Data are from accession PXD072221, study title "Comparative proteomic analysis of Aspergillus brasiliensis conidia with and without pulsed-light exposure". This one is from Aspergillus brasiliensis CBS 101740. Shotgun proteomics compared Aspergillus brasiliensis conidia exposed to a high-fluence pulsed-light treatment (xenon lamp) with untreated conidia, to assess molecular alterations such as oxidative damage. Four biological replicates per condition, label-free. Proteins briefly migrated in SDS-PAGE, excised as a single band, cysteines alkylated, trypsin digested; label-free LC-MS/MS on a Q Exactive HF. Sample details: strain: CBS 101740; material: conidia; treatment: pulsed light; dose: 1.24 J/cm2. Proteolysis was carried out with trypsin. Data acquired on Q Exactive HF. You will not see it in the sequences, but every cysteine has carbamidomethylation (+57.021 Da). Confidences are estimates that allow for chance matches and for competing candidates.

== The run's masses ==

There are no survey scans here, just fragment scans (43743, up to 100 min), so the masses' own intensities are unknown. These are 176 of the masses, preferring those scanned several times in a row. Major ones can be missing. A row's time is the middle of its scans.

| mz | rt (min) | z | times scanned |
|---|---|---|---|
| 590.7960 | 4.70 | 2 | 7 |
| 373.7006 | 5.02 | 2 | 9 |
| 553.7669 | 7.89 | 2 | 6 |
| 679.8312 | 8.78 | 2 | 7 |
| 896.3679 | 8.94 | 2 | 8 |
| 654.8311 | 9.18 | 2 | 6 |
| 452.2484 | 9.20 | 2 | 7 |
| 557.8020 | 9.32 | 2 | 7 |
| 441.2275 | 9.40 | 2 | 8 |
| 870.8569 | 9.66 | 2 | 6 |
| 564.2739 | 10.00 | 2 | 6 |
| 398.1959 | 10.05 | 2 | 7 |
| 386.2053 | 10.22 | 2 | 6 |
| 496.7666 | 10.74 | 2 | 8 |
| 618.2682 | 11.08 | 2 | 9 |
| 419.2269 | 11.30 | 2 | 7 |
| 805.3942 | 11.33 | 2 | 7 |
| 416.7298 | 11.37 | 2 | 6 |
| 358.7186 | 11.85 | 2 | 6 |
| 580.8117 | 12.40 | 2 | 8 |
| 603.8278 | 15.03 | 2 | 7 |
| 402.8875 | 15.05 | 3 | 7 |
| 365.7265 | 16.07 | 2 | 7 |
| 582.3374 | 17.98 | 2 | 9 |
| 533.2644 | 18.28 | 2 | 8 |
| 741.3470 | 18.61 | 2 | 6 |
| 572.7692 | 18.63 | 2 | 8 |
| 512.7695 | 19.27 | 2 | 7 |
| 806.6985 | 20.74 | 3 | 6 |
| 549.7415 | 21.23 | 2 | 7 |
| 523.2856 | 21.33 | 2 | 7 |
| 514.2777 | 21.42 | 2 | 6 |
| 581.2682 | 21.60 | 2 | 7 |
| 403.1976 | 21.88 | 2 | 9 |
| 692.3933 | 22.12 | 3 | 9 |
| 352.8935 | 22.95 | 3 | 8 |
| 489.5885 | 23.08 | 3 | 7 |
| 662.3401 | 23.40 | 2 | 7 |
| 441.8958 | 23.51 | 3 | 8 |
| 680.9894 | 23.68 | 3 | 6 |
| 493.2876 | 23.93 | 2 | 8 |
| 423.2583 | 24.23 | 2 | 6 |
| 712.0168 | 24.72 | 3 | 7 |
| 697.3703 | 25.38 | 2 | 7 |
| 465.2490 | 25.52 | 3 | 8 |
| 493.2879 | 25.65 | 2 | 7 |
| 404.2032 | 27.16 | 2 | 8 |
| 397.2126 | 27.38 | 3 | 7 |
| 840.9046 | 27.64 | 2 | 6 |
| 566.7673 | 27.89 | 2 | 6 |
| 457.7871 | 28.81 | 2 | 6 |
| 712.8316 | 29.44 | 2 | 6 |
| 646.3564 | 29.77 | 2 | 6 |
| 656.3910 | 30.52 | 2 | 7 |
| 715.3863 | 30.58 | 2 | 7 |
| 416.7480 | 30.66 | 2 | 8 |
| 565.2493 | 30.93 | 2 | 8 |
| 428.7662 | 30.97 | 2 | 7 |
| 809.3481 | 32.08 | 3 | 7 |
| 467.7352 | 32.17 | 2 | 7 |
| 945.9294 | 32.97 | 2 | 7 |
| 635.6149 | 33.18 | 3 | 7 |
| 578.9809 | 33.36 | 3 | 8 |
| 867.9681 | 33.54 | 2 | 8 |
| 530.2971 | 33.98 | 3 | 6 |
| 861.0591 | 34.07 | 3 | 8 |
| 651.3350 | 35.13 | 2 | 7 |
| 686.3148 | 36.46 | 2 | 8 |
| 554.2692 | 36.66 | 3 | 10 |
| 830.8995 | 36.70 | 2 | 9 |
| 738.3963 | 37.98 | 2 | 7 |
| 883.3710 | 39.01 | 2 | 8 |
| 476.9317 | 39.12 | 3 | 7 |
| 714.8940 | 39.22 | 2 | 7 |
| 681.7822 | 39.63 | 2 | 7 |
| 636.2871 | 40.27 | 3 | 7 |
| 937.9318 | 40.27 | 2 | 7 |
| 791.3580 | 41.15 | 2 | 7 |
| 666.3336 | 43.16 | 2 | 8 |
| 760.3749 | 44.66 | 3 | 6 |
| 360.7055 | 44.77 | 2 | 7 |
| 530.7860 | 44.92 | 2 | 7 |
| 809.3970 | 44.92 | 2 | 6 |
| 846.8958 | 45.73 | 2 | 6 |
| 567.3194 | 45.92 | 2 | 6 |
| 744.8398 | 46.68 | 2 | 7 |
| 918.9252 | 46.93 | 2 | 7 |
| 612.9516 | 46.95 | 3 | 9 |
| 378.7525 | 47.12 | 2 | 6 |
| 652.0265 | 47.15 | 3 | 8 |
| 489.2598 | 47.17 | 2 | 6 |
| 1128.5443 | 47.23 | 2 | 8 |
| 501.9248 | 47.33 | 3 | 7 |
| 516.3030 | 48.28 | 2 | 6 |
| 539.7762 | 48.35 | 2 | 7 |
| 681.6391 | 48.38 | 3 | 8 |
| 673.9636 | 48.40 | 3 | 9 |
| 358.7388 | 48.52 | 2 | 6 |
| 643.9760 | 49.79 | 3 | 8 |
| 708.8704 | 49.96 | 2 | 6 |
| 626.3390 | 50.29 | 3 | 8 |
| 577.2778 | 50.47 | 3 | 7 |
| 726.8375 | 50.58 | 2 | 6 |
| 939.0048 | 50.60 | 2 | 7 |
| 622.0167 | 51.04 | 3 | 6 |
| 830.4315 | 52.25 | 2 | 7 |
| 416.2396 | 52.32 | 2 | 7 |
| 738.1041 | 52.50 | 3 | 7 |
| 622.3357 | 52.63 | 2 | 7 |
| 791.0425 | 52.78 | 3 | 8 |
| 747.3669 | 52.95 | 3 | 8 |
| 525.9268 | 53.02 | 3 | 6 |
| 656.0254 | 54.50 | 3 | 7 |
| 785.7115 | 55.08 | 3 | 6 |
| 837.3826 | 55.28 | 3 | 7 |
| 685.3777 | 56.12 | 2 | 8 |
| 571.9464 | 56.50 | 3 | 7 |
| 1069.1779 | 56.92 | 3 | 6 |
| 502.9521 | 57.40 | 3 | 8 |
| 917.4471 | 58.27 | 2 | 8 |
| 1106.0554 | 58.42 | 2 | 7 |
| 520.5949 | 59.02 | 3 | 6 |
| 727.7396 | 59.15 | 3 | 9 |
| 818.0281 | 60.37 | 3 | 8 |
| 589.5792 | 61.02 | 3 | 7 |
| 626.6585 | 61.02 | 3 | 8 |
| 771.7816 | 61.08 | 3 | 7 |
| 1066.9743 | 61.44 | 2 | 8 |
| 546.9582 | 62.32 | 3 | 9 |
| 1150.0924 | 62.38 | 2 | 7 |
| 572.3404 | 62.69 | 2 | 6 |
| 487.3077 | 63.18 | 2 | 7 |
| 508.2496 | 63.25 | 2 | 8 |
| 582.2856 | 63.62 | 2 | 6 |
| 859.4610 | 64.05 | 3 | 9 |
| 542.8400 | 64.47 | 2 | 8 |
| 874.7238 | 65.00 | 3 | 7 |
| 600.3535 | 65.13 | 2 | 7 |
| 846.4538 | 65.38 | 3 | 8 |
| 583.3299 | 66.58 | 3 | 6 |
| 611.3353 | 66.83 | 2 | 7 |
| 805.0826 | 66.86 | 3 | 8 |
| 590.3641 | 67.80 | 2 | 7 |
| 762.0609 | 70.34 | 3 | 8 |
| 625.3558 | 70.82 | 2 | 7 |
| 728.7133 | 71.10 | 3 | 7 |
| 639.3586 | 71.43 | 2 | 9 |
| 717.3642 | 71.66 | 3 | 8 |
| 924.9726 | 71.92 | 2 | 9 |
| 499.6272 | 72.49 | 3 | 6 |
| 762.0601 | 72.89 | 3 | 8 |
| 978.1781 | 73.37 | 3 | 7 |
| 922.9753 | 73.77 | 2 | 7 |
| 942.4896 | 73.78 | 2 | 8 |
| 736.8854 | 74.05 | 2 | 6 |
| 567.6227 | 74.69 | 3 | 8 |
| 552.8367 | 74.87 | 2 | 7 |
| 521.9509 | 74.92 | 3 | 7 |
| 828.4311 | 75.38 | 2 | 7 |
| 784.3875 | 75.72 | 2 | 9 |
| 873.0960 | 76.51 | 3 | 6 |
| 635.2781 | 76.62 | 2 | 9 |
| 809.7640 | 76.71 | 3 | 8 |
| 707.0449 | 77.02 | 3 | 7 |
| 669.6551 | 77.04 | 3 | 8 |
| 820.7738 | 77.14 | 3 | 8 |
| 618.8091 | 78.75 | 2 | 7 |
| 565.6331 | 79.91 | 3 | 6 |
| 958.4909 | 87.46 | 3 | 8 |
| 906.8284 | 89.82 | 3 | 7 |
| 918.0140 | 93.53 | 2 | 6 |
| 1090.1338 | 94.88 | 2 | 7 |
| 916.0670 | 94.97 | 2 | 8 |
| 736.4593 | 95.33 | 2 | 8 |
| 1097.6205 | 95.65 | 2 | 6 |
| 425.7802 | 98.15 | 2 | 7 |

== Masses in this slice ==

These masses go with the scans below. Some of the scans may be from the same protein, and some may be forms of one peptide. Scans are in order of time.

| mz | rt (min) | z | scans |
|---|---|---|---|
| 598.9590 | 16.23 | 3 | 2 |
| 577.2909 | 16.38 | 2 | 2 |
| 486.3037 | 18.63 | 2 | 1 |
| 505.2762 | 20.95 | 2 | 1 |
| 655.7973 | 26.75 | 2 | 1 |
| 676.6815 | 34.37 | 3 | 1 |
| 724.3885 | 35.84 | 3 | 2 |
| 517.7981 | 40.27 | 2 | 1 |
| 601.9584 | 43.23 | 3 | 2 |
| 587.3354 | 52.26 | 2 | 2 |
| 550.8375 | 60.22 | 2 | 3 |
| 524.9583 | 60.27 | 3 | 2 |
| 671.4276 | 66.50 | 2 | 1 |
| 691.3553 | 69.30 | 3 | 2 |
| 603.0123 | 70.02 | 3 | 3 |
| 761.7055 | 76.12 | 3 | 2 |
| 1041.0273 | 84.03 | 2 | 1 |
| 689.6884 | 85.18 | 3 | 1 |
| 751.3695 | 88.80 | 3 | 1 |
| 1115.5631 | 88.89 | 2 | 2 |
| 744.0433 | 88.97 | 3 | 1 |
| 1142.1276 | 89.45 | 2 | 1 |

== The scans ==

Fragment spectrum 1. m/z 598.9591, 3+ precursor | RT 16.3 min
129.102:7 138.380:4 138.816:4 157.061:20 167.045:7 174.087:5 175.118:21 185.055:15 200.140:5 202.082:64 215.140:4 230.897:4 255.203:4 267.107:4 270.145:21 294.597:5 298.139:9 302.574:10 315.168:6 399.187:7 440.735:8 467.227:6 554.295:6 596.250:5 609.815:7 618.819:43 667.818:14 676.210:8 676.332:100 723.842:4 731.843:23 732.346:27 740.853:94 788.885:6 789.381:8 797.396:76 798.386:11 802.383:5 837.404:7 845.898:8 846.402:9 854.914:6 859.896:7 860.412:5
Possible identities: {"SNLEDEQVRKEYER": 0.99}
Source protein: Dienelactone hydrolase domain-containing protein (ASPBRDRAFT_45203, A0A1L9UE08)
What each peak is: 175.118 (y1) | 467.227 (y3) | 440.735 (y6++) | 554.295 (y8++) | 618.819 (y9++) | 676.332 (y10++) | 740.853 (y11++) | 797.396 (y12++) | 202.082 (b2) | 315.168 (b3) | 609.815 (y9-H2O++) | 667.818 (y10-NH3++) | 731.843 (y11-H2O++) | 732.346 (y11-NH3++) | 788.885 (y12-NH3++) | 845.898 (y13-NH3++) | 185.055 (b2-NH3) | 298.139 (b3-NH3) | 174.087 (a2) | 789.381 (y12-NH3++ iso1) | 846.402 (y13-NH3++ iso1)

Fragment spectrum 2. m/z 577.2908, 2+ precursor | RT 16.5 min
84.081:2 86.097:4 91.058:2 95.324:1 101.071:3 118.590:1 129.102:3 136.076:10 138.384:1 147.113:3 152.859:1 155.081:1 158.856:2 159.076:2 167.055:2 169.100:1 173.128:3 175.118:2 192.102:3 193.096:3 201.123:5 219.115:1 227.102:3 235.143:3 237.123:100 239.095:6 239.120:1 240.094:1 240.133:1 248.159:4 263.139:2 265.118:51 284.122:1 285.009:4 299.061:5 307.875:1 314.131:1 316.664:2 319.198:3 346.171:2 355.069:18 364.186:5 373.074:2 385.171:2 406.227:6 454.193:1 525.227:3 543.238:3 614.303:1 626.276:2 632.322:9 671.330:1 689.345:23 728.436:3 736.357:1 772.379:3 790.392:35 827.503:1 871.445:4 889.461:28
Possible identities: {"TYVTGPESATK": 0.99}
Source protein: Dienelactone hydrolase domain-containing protein (ASPBRDRAFT_45203, A0A1L9UE08)
What each peak is: 147.113 (y1) | 248.159 (y2) | 319.198 (y3) | 406.227 (y4) | 632.322 (y6) | 316.664 (y6++) | 689.345 (y7) | 790.392 (y8) | 889.461 (y9) | 265.118 (b2) | 364.186 (b3) | 129.102 (y1-H2O) | 671.330 (y7-H2O) | 772.379 (y8-H2O) | 871.445 (y9-H2O) | 346.171 (b3-H2O) | 237.123 (a2) | 155.081 (GP internal) | 159.076 (TG internal) | 173.128 (VT-CO internal) | 201.123 (VT internal) | 227.102 (PE internal) | 235.143 (YV-CO internal) | 263.139 (YV internal) | 284.122 (GPE internal) | 314.131 (PES internal) | 385.171 (TGPE internal) | 84.081 (imm K-NH3) | 136.076 (imm Y)

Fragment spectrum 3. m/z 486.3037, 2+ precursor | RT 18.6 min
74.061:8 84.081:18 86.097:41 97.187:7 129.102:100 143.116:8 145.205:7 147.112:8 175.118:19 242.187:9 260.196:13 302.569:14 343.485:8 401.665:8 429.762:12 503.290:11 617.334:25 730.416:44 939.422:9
Possible identities: {"LKINGSLAR": 0.99}
Source protein: 40S ribosomal protein S25 (ASPBRDRAFT_39634, A0A1L9US89)
What each peak is: 175.118 (y1) | 503.290 (y5) | 617.334 (y6) | 730.416 (y7) | 429.762 (y8++) | 242.187 (b2) | 84.081 (imm K-NH3) | 86.097 (imm L/I)

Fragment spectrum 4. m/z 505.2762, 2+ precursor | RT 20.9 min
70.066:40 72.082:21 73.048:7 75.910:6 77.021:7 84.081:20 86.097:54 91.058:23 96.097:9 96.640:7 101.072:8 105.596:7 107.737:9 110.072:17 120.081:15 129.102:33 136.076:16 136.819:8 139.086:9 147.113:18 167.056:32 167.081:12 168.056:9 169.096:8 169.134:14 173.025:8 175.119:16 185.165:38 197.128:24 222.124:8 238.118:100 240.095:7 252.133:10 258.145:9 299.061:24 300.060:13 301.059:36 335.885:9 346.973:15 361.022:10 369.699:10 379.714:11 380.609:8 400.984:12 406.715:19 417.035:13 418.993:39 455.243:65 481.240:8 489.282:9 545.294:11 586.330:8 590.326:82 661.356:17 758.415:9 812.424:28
Possible identities: not identified

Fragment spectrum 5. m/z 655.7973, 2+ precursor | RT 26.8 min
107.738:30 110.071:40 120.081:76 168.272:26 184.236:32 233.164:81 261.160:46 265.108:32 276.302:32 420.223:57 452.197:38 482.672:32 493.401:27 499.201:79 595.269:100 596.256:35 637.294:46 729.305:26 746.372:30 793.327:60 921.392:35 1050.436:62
Possible identities: {"LFEQEEDASSR": 0.90}
Source protein: Protein phosphatase PP2A regulatory subunit B (ASPBRDRAFT_574647, A0A1L9UJE8)
What each peak is: 420.223 (y4) | 793.327 (y7) | 921.392 (y8) | 1050.436 (y9) | 261.160 (b2) | 452.197 (y8-H2O++) | 233.164 (a2) | 120.081 (imm F)

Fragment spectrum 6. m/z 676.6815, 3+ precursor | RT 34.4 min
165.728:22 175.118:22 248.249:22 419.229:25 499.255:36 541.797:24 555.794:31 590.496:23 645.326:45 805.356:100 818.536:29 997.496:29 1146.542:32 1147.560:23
Possible identities: {"RPDKSNAIDLLCSGQTPR": 0.90}
Source protein: MGS-like domain-containing protein (ASPBRDRAFT_44222, A0A1L9UI06)
What each peak is: 175.118 (y1) | 645.326 (y6) | 805.356 (y7) | 1146.542 (y10) | 997.496 (b9) | 499.255 (b9++) | 555.794 (b10++)

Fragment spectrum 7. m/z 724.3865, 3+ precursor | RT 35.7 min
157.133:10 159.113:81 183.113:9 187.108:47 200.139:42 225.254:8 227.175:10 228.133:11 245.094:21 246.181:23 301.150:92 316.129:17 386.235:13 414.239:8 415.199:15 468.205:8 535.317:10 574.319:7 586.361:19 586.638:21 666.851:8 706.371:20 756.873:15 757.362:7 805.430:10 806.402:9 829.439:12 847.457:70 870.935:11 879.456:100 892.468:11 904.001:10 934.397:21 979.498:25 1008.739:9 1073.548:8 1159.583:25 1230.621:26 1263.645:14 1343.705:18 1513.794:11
Possible identities: {"SVNIPM(+15.99)AVLASKDENPKDVK": 0.99}
Source protein: Dienelactone hydrolase domain-containing protein (ASPBRDRAFT_45203, A0A1L9UE08)
What each peak is: 246.181 (y2) | 586.361 (y5) | 829.439 (y7) | 1159.583 (y10) | 1230.621 (y11) | 1343.705 (y12) | 1513.794 (y14) | 879.456 (y16++) | 187.108 (b2) | 301.150 (b3) | 414.239 (b4) | 847.457 (y16-CH4SO++) | 870.935 (y16-NH3++) | 159.113 (a2) | 200.139 (NI-CO internal) | 228.133 (NI internal) | 245.094 (PM(+15.99) internal) | 316.129 (PM(+15.99)A internal) | 415.199 (PM(+15.99)AV internal)

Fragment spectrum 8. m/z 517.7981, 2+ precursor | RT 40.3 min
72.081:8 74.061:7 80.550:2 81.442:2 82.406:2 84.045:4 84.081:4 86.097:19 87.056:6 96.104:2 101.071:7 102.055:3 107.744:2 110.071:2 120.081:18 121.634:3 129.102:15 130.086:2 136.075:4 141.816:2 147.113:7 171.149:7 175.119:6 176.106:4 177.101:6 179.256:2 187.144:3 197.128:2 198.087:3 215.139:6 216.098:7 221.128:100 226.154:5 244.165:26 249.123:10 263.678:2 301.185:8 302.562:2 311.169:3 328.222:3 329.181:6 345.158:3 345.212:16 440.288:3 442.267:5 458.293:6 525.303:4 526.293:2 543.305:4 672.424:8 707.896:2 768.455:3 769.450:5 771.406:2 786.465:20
Possible identities: {"TFNTIITPK": 0.99}
Source protein: MGS-like domain-containing protein (ASPBRDRAFT_44222, A0A1L9UI06)
What each peak is: 147.113 (y1) | 244.165 (y2) | 345.212 (y3) | 458.293 (y4) | 672.424 (y6) | 786.465 (y7) | 249.123 (b2) | 129.102 (y1-H2O) | 130.086 (y1-NH3) | 226.154 (y2-H2O) | 440.288 (y4-H2O) | 768.455 (y7-H2O) | 769.450 (y7-NH3) | 345.158 (b3-H2O) | 74.061 (a1) | 221.128 (a2) | 187.144 (TI-CO internal) | 197.128 (TI-H2O internal) | 198.087 (NT-H2O internal) | 215.139 (TI internal) | 216.098 (NT internal) | 311.169 (NTI-H2O internal) | 328.222 (TII internal) | 329.181 (NTI internal) | 442.267 (NTII internal) | 84.081 (imm K-NH3) | 86.097 (imm L/I) | 87.056 (imm N) | 120.081 (imm F)

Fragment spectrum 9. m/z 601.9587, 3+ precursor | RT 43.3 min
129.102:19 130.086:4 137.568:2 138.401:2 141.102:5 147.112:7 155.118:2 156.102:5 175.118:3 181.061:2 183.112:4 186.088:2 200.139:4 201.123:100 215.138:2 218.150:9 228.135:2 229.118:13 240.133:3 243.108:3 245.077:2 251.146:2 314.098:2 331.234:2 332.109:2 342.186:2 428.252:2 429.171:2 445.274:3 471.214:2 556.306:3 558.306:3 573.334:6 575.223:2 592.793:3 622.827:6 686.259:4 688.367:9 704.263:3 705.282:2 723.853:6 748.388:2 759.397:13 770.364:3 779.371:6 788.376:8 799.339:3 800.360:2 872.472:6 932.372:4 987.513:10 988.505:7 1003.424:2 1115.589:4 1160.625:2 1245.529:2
Possible identities: {"DIESDEKDLADQNIAK": 0.99}
Source protein: MGS-like domain-containing protein (ASPBRDRAFT_44222, A0A1L9UI06)
What each peak is: 147.112 (y1) | 218.150 (y2) | 331.234 (y3) | 445.274 (y4) | 573.334 (y5) | 688.367 (y6) | 759.397 (y7) | 872.472 (y8) | 987.513 (y9) | 558.306 (y10++) | 622.827 (y11++) | 723.853 (y13++) | 788.376 (y14++) | 229.118 (b2) | 932.372 (b8) | 129.102 (y1-H2O) | 130.086 (y1-NH3) | 200.139 (y2-H2O) | 428.252 (y4-NH3) | 556.306 (y5-NH3) | 779.371 (y14-H2O++) | 799.339 (b7-H2O) | 201.123 (a2) | 228.135 (NI internal) | 243.108 (QN internal) | 245.077 (DE internal) | 314.098 (ESD-H2O internal) | 332.109 (ESD internal) | 429.171 (ADQN internal)

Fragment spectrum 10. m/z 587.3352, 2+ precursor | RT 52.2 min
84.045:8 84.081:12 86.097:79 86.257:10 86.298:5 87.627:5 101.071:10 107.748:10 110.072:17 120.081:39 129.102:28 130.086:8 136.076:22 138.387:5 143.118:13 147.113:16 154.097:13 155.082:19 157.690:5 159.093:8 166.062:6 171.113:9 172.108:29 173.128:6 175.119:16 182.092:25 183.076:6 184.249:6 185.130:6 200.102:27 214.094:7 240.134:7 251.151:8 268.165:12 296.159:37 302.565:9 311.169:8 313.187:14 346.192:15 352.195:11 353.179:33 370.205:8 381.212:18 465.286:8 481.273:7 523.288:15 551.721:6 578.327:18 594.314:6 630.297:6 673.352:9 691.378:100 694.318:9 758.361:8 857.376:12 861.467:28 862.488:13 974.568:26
Possible identities: {"QALGLPAAASFK": 0.99}
Source protein: MGS-like domain-containing protein (ASPBRDRAFT_44222, A0A1L9UI06)
What each peak is: 147.113 (y1) | 381.212 (y3) | 523.288 (y5) | 594.314 (y6) | 691.378 (y7) | 346.192 (y7++) | 861.467 (y9) | 974.568 (y10) | 200.102 (b2) | 313.187 (b3) | 370.205 (b4) | 129.102 (y1-H2O) | 130.086 (y1-NH3) | 182.092 (b2-H2O) | 183.076 (b2-NH3) | 296.159 (b3-NH3) | 352.195 (b4-H2O) | 353.179 (b4-NH3) | 465.286 (b5-H2O) | 862.488 (b10-H2O) | 101.071 (a1) | 172.108 (a2) | 578.327 (prec-H2O++) | 143.118 (LG-CO internal) | 171.113 (LG internal) | 185.130 (AL internal) | 240.134 (PAA internal) | 268.165 (GLP internal) | 311.169 (PAAA internal) | 84.045 (imm Q-NH3) | 84.081 (imm K-NH3) | 86.097 (imm L/I) | 120.081 (imm F)

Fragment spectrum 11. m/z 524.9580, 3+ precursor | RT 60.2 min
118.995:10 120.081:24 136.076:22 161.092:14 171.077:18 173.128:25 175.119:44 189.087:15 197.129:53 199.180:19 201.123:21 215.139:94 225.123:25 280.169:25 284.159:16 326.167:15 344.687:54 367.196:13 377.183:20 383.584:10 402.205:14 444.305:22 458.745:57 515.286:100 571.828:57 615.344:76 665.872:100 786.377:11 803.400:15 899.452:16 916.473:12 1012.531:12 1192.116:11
Possible identities: {"ELTSLILDEDRLR": 0.99}
Source protein: ENTH domain-containing protein (ASPBRDRAFT_122255, A0A1L9UNY9)
What each peak is: 175.119 (y1) | 444.305 (y3) | 280.169 (y4++) | 344.687 (y5++) | 803.400 (y6) | 402.205 (y6++) | 916.473 (y7) | 458.745 (y7++) | 515.286 (y8++) | 571.828 (y9++) | 615.344 (y10++) | 665.872 (y11++) | 786.377 (y6-NH3) | 899.452 (y7-NH3) | 1012.531 (y8-NH3) | 225.123 (b2-H2O) | 326.167 (b3-H2O) | 215.139 (a2) | 161.092 (TS-CO internal) | 171.077 (TS-H2O internal) | 173.128 (SL-CO internal) | 189.087 (TS internal) | 201.123 (SL internal)

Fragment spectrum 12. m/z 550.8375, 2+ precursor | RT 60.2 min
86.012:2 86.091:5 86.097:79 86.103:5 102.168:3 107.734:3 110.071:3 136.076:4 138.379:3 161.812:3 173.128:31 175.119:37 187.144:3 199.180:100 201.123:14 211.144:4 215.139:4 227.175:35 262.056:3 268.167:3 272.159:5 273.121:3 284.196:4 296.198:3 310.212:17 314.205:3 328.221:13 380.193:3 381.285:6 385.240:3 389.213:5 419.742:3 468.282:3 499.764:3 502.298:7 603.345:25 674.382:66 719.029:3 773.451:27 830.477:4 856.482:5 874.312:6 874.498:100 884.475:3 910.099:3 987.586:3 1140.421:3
Possible identities: {"LITVATLVDR": 0.99}
Source protein: 40S ribosomal protein S25 (ASPBRDRAFT_39634, A0A1L9US89)
What each peak is: 175.119 (y1) | 389.213 (y3) | 502.298 (y4) | 603.345 (y5) | 674.382 (y6) | 773.451 (y7) | 874.498 (y8) | 987.586 (y9) | 227.175 (b2) | 328.221 (b3) | 273.121 (y2-NH3) | 856.482 (y8-H2O) | 310.212 (b3-H2O) | 199.180 (a2) | 173.128 (TV-CO internal) | 187.144 (IT-CO internal) | 201.123 (TV internal) | 215.139 (IT internal) | 272.159 (TVA internal) | 296.198 (ITV-H2O internal) | 314.205 (ITV internal) | 86.097 (imm L/I)

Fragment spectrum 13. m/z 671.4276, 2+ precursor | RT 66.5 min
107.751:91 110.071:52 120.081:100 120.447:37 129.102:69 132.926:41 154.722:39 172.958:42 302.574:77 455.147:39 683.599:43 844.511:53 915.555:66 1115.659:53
Against scan 12, the neutral mass is about 241.18 Da heavier. Shifted by that mass: that scan's y5 to 844.511 (y7 here), y6 to 915.555 (y8 here), y8 to 1115.659 (y10 here).
Possible identities: {"LITVATLVDRLK": 0.90}
Source protein: 40S ribosomal protein S25 (ASPBRDRAFT_39634, A0A1L9US89)
What each peak is: 844.511 (y7) | 915.555 (y8) | 1115.659 (y10) | 129.102 (y1-H2O)

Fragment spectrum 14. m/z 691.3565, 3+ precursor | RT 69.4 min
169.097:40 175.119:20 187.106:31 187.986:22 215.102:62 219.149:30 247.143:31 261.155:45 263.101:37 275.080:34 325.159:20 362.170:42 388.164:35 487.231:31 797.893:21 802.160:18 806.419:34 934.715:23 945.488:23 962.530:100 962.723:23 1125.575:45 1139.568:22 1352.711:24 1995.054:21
Possible identities: {"VDFVVCNLYPFKETVNK": 0.90}
Source protein: MGS-like domain-containing protein (ASPBRDRAFT_44222, A0A1L9UI06)
What each peak is: 261.155 (y2) | 962.530 (y8) | 1125.575 (y9) | 1352.711 (y11) | 806.419 (y13++) | 215.102 (b2) | 362.170 (b3) | 945.488 (y8-NH3) | 797.893 (b13-NH3++) | 187.106 (a2) | 219.149 (FV-CO internal) | 247.143 (FV internal) | 263.101 (DF internal) | 275.080 (CN internal) | 388.164 (CNL internal) | 487.231 (VCNL internal)

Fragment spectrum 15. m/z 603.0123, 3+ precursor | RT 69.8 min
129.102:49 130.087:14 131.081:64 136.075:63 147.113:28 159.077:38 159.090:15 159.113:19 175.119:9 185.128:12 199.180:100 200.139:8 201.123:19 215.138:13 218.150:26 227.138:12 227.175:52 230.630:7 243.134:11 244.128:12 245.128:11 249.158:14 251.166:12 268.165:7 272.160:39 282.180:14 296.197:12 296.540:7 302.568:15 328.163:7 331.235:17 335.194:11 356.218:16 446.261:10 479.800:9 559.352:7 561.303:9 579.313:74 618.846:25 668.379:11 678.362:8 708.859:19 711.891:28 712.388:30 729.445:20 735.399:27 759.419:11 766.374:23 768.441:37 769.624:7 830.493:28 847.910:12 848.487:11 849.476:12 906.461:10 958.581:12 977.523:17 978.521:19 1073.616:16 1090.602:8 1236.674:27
Possible identities: {"SAILSVYDKTGLLDLAK": 0.99}
Source protein: MGS-like domain-containing protein (ASPBRDRAFT_44222, A0A1L9UI06)
What each peak is: 147.113 (y1) | 218.150 (y2) | 331.235 (y3) | 446.261 (y4) | 559.352 (y5) | 729.445 (y7) | 830.493 (y8) | 958.581 (y9) | 479.800 (y9++) | 1073.616 (y10) | 1236.674 (y11) | 618.846 (y11++) | 668.379 (y12++) | 711.891 (y13++) | 768.441 (y14++) | 159.077 (b2) | 272.160 (b3) | 977.523 (b9) | 129.102 (y1-H2O) | 130.087 (y1-NH3) | 200.139 (y2-H2O) | 201.123 (y2-NH3) | 356.218 (y7-H2O++) | 759.419 (y14-H2O++) | 131.081 (a2) | 185.128 (AI internal) | 199.180 (IL-CO internal) | 227.175 (IL internal) | 244.128 (DK internal) | 136.075 (imm Y) | 712.388 (y13++ iso1) | 978.521 (b9 iso1)

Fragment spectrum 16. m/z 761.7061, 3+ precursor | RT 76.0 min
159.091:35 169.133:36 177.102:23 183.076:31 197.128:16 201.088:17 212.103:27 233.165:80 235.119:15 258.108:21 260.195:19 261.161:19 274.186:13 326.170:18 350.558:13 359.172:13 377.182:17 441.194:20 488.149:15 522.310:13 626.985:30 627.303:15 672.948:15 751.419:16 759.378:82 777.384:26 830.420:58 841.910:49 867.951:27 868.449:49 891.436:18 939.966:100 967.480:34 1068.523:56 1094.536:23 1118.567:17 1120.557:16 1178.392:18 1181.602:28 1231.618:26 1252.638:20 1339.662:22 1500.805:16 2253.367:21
Possible identities: {"EAGFPVEDVSAITHAPEMLGGR": 0.99}
Source protein: MGS-like domain-containing protein (ASPBRDRAFT_44222, A0A1L9UI06)
What each peak is: 759.378 (y7) | 830.420 (y8) | 967.480 (y9) | 1068.523 (y10) | 1181.602 (y11) | 1252.638 (y12) | 1339.662 (y13) | 777.384 (y15++) | 841.910 (y16++) | 891.436 (y17++) | 939.966 (y18++) | 201.088 (b2) | 258.108 (b3) | 183.076 (b2-H2O) | 169.133 (PV-CO internal) | 197.128 (PV internal) | 326.170 (PVE internal) | 359.172 (MLGG internal) | 441.194 (PVED internal)

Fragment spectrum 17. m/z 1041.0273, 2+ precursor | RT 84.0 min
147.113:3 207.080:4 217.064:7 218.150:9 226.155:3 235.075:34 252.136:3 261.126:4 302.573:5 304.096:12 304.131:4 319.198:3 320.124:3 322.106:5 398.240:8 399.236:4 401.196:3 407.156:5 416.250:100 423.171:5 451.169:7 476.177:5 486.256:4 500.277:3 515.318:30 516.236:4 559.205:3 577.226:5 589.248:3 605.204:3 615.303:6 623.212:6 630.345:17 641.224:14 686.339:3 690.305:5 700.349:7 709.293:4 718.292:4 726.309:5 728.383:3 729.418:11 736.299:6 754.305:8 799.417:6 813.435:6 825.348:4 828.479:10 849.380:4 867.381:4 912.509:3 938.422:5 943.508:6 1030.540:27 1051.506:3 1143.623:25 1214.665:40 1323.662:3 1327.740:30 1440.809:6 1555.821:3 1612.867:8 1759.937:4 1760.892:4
Possible identities: {"M(+15.99)SSFGDILALSDVVDVPTAK": 0.99}
Source protein: MGS-like domain-containing protein (ASPBRDRAFT_44222, A0A1L9UI06)
What each peak is: 147.113 (y1) | 218.150 (y2) | 319.198 (y3) | 416.250 (y4) | 515.318 (y5) | 630.345 (y6) | 729.418 (y7) | 828.479 (y8) | 943.508 (y9) | 1030.540 (y10) | 1143.623 (y11) | 1214.665 (y12) | 1327.740 (y13) | 1440.809 (y14) | 1612.867 (y16) | 1759.937 (y17) | 235.075 (b2) | 322.106 (b3) | 641.224 (b6) | 754.305 (b7) | 867.381 (b8) | 938.422 (b9) | 1051.506 (b10) | 398.240 (y4-H2O) | 217.064 (b2-H2O) | 304.096 (b3-H2O) | 451.169 (b4-H2O) | 577.226 (b6-CH4SO) | 623.212 (b6-H2O) | 690.305 (b7-CH4SO) | 736.299 (b7-H2O) | 849.380 (b8-H2O) | 207.080 (a2) | 726.309 (a7) | 320.124 (FGD internal) | 407.156 (SFGD internal)

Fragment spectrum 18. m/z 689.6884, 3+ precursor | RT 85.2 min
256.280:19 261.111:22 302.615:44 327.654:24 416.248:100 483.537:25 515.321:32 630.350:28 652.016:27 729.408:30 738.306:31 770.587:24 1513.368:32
Possible identities: {"MSSFGDILALSDVVDVPTAK isolated at M+2": 0.90}
Source protein: MGS-like domain-containing protein (ASPBRDRAFT_44222, A0A1L9UI06)
What each peak is: 416.248 (y4) | 515.321 (y5) | 630.350 (y6) | 729.408 (y7) | 738.306 (b7)

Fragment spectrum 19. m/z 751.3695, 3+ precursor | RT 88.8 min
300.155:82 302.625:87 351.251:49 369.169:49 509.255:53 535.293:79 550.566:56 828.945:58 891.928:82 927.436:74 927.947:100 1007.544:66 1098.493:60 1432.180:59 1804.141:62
Possible identities: {"LGEVAVSSDAFFPFIDNVFR with a sodium ion in place of a proton (+21.982 Da); the site is not settled": 0.40}
Source protein: MGS-like domain-containing protein (ASPBRDRAFT_44222, A0A1L9UI06), if the peptide is right
What each peak is: 535.293 (y4) | 1007.544 (y8) | 891.928 (y15++) | 927.436 (y16++) | 300.155 (b3) | 1098.493 (b11)

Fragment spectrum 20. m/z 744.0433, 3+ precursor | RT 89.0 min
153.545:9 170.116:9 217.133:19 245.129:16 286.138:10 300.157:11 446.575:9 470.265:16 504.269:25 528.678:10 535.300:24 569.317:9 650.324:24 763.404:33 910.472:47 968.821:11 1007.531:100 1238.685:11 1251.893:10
Possible identities: {"LGEVAVSSDAFFPFIDNVFR": 0.90}
Source protein: MGS-like domain-containing protein (ASPBRDRAFT_44222, A0A1L9UI06)
What each peak is: 535.300 (y4) | 650.324 (y5) | 763.404 (y6) | 910.472 (y7) | 1007.531 (y8) | 504.269 (y8++) | 300.157 (b3) | 470.265 (b5) | 217.133 (FP-CO internal) | 245.129 (FP internal) | 286.138 (GEV internal)

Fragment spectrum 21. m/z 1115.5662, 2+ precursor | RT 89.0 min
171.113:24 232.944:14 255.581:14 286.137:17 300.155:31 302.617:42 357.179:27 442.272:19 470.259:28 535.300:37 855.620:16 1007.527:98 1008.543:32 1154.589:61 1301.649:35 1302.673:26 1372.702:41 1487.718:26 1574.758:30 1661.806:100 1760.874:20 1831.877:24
The same neutral mass as scan 20, at another charge and at about the same time. Shared peaks include that scan's b3, b5, y4 and y8.
Possible identities: {"LGEVAVSSDAFFPFIDNVFR": 0.99}
Source protein: MGS-like domain-containing protein (ASPBRDRAFT_44222, A0A1L9UI06)
What each peak is: 535.300 (y4) | 1007.527 (y8) | 1154.589 (y9) | 1301.649 (y10) | 1372.702 (y11) | 1487.718 (y12) | 1574.758 (y13) | 1661.806 (y14) | 1760.874 (y15) | 1831.877 (y16) | 171.113 (b2) | 300.155 (b3) | 470.259 (b5) | 286.137 (GEV internal) | 357.179 (GEVA internal)

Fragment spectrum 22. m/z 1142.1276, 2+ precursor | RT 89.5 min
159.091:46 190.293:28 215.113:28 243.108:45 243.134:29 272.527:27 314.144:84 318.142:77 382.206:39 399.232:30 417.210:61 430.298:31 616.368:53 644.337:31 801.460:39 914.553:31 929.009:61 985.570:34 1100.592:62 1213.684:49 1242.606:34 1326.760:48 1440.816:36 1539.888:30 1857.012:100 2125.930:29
Possible identities: {"ALNGAPGYVNLLDALNAWALVK": 0.90}
Source protein: MGS-like domain-containing protein (ASPBRDRAFT_44222, A0A1L9UI06)
What each peak is: 430.298 (y4) | 616.368 (y5) | 801.460 (y7) | 914.553 (y8) | 985.570 (y9) | 1100.592 (y10) | 1213.684 (y11) | 1326.760 (y12) | 1440.816 (y13) | 1539.888 (y14) | 1857.012 (y17) | 929.009 (y17++) | 243.108 (NGA internal) | 318.142 (PGY internal) | 417.210 (PGYV internal) | 644.337 (PGYVNL internal) | 159.091 (imm W)

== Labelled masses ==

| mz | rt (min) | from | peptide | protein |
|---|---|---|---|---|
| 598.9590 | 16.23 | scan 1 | SNLEDEQVRKEYER | Dienelactone hydrolase domain-containing protein (A0A1L9UE08) |
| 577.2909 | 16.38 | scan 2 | TYVTGPESATK | Dienelactone hydrolase domain-containing protein (A0A1L9UE08) |
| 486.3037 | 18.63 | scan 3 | LKINGSLAR | 40S ribosomal protein S25 (A0A1L9US89) |
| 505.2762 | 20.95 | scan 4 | no label | - |
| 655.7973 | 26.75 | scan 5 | LFEQEEDASSR | Protein phosphatase PP2A regulatory subunit B (A0A1L9UJE8) |
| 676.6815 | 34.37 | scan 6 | RPDKSNAIDLLCSGQTPR | MGS-like domain-containing protein (A0A1L9UI06) |
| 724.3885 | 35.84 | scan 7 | SVNIPM(+15.99)AVLASKDENPKDVK | Dienelactone hydrolase domain-containing protein (A0A1L9UE08) |
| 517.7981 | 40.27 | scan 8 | TFNTIITPK | MGS-like domain-containing protein (A0A1L9UI06) |
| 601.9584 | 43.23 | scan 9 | DIESDEKDLADQNIAK | MGS-like domain-containing protein (A0A1L9UI06) |
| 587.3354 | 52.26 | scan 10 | QALGLPAAASFK | MGS-like domain-containing protein (A0A1L9UI06) |
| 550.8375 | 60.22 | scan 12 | LITVATLVDR | 40S ribosomal protein S25 (A0A1L9US89) |
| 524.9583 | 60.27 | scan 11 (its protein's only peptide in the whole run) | ELTSLILDEDRLR | ENTH domain-containing protein (A0A1L9UNY9) (rests on one peptide) |
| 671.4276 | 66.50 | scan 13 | LITVATLVDRLK | 40S ribosomal protein S25 (A0A1L9US89) |
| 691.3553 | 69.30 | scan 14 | VDFVVCNLYPFKETVNK | MGS-like domain-containing protein (A0A1L9UI06) |
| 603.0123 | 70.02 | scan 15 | SAILSVYDKTGLLDLAK | MGS-like domain-containing protein (A0A1L9UI06) |
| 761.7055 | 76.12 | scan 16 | EAGFPVEDVSAITHAPEMLGGR | MGS-like domain-containing protein (A0A1L9UI06) |
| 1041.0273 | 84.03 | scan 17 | M(+15.99)SSFGDILALSDVVDVPTAK | MGS-like domain-containing protein (A0A1L9UI06) |
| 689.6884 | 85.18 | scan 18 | MSSFGDILALSDVVDVPTAK isolated at M+2 | MGS-like domain-containing protein (A0A1L9UI06) |
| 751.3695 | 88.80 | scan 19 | LGEVAVSSDAFFPFIDNVFR, carrying a sodium ion in place of a proton (+21.982 Da) at an undetermined site (only a guess) | MGS-like domain-containing protein (A0A1L9UI06), if the peptide is right |
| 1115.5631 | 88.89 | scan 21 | LGEVAVSSDAFFPFIDNVFR | MGS-like domain-containing protein (A0A1L9UI06) |
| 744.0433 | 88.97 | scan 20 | LGEVAVSSDAFFPFIDNVFR | MGS-like domain-containing protein (A0A1L9UI06) |
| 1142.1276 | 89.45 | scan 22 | ALNGAPGYVNLLDALNAWALVK | MGS-like domain-containing protein (A0A1L9UI06) |

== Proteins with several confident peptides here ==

- Scans 1, 2 and 7: 3 peptides of Dienelactone hydrolase domain-containing protein (ASPBRDRAFT_45203, A0A1L9UE08). These scans cover residues 69-79, 215-234 and 261-274 of its 287 residues.
- Scans 3, 12 and 13: 3 peptides of 40S ribosomal protein S25 (ASPBRDRAFT_39634, A0A1L9US89). These scans cover residues 27-45 of its 87 residues.
- Scans 6, 8, 9, 10, 14, 15, 16, 17, 18, 20, 21 and 22: 10 peptides of MGS-like domain-containing protein (ASPBRDRAFT_44222, A0A1L9UI06). These scans cover residues 6-22, 43-64, 80-112, 228-249, 253-264, 311-330, 399-407, 486-503 and 534-553 of its 595 residues. Scan 19 may belong here too.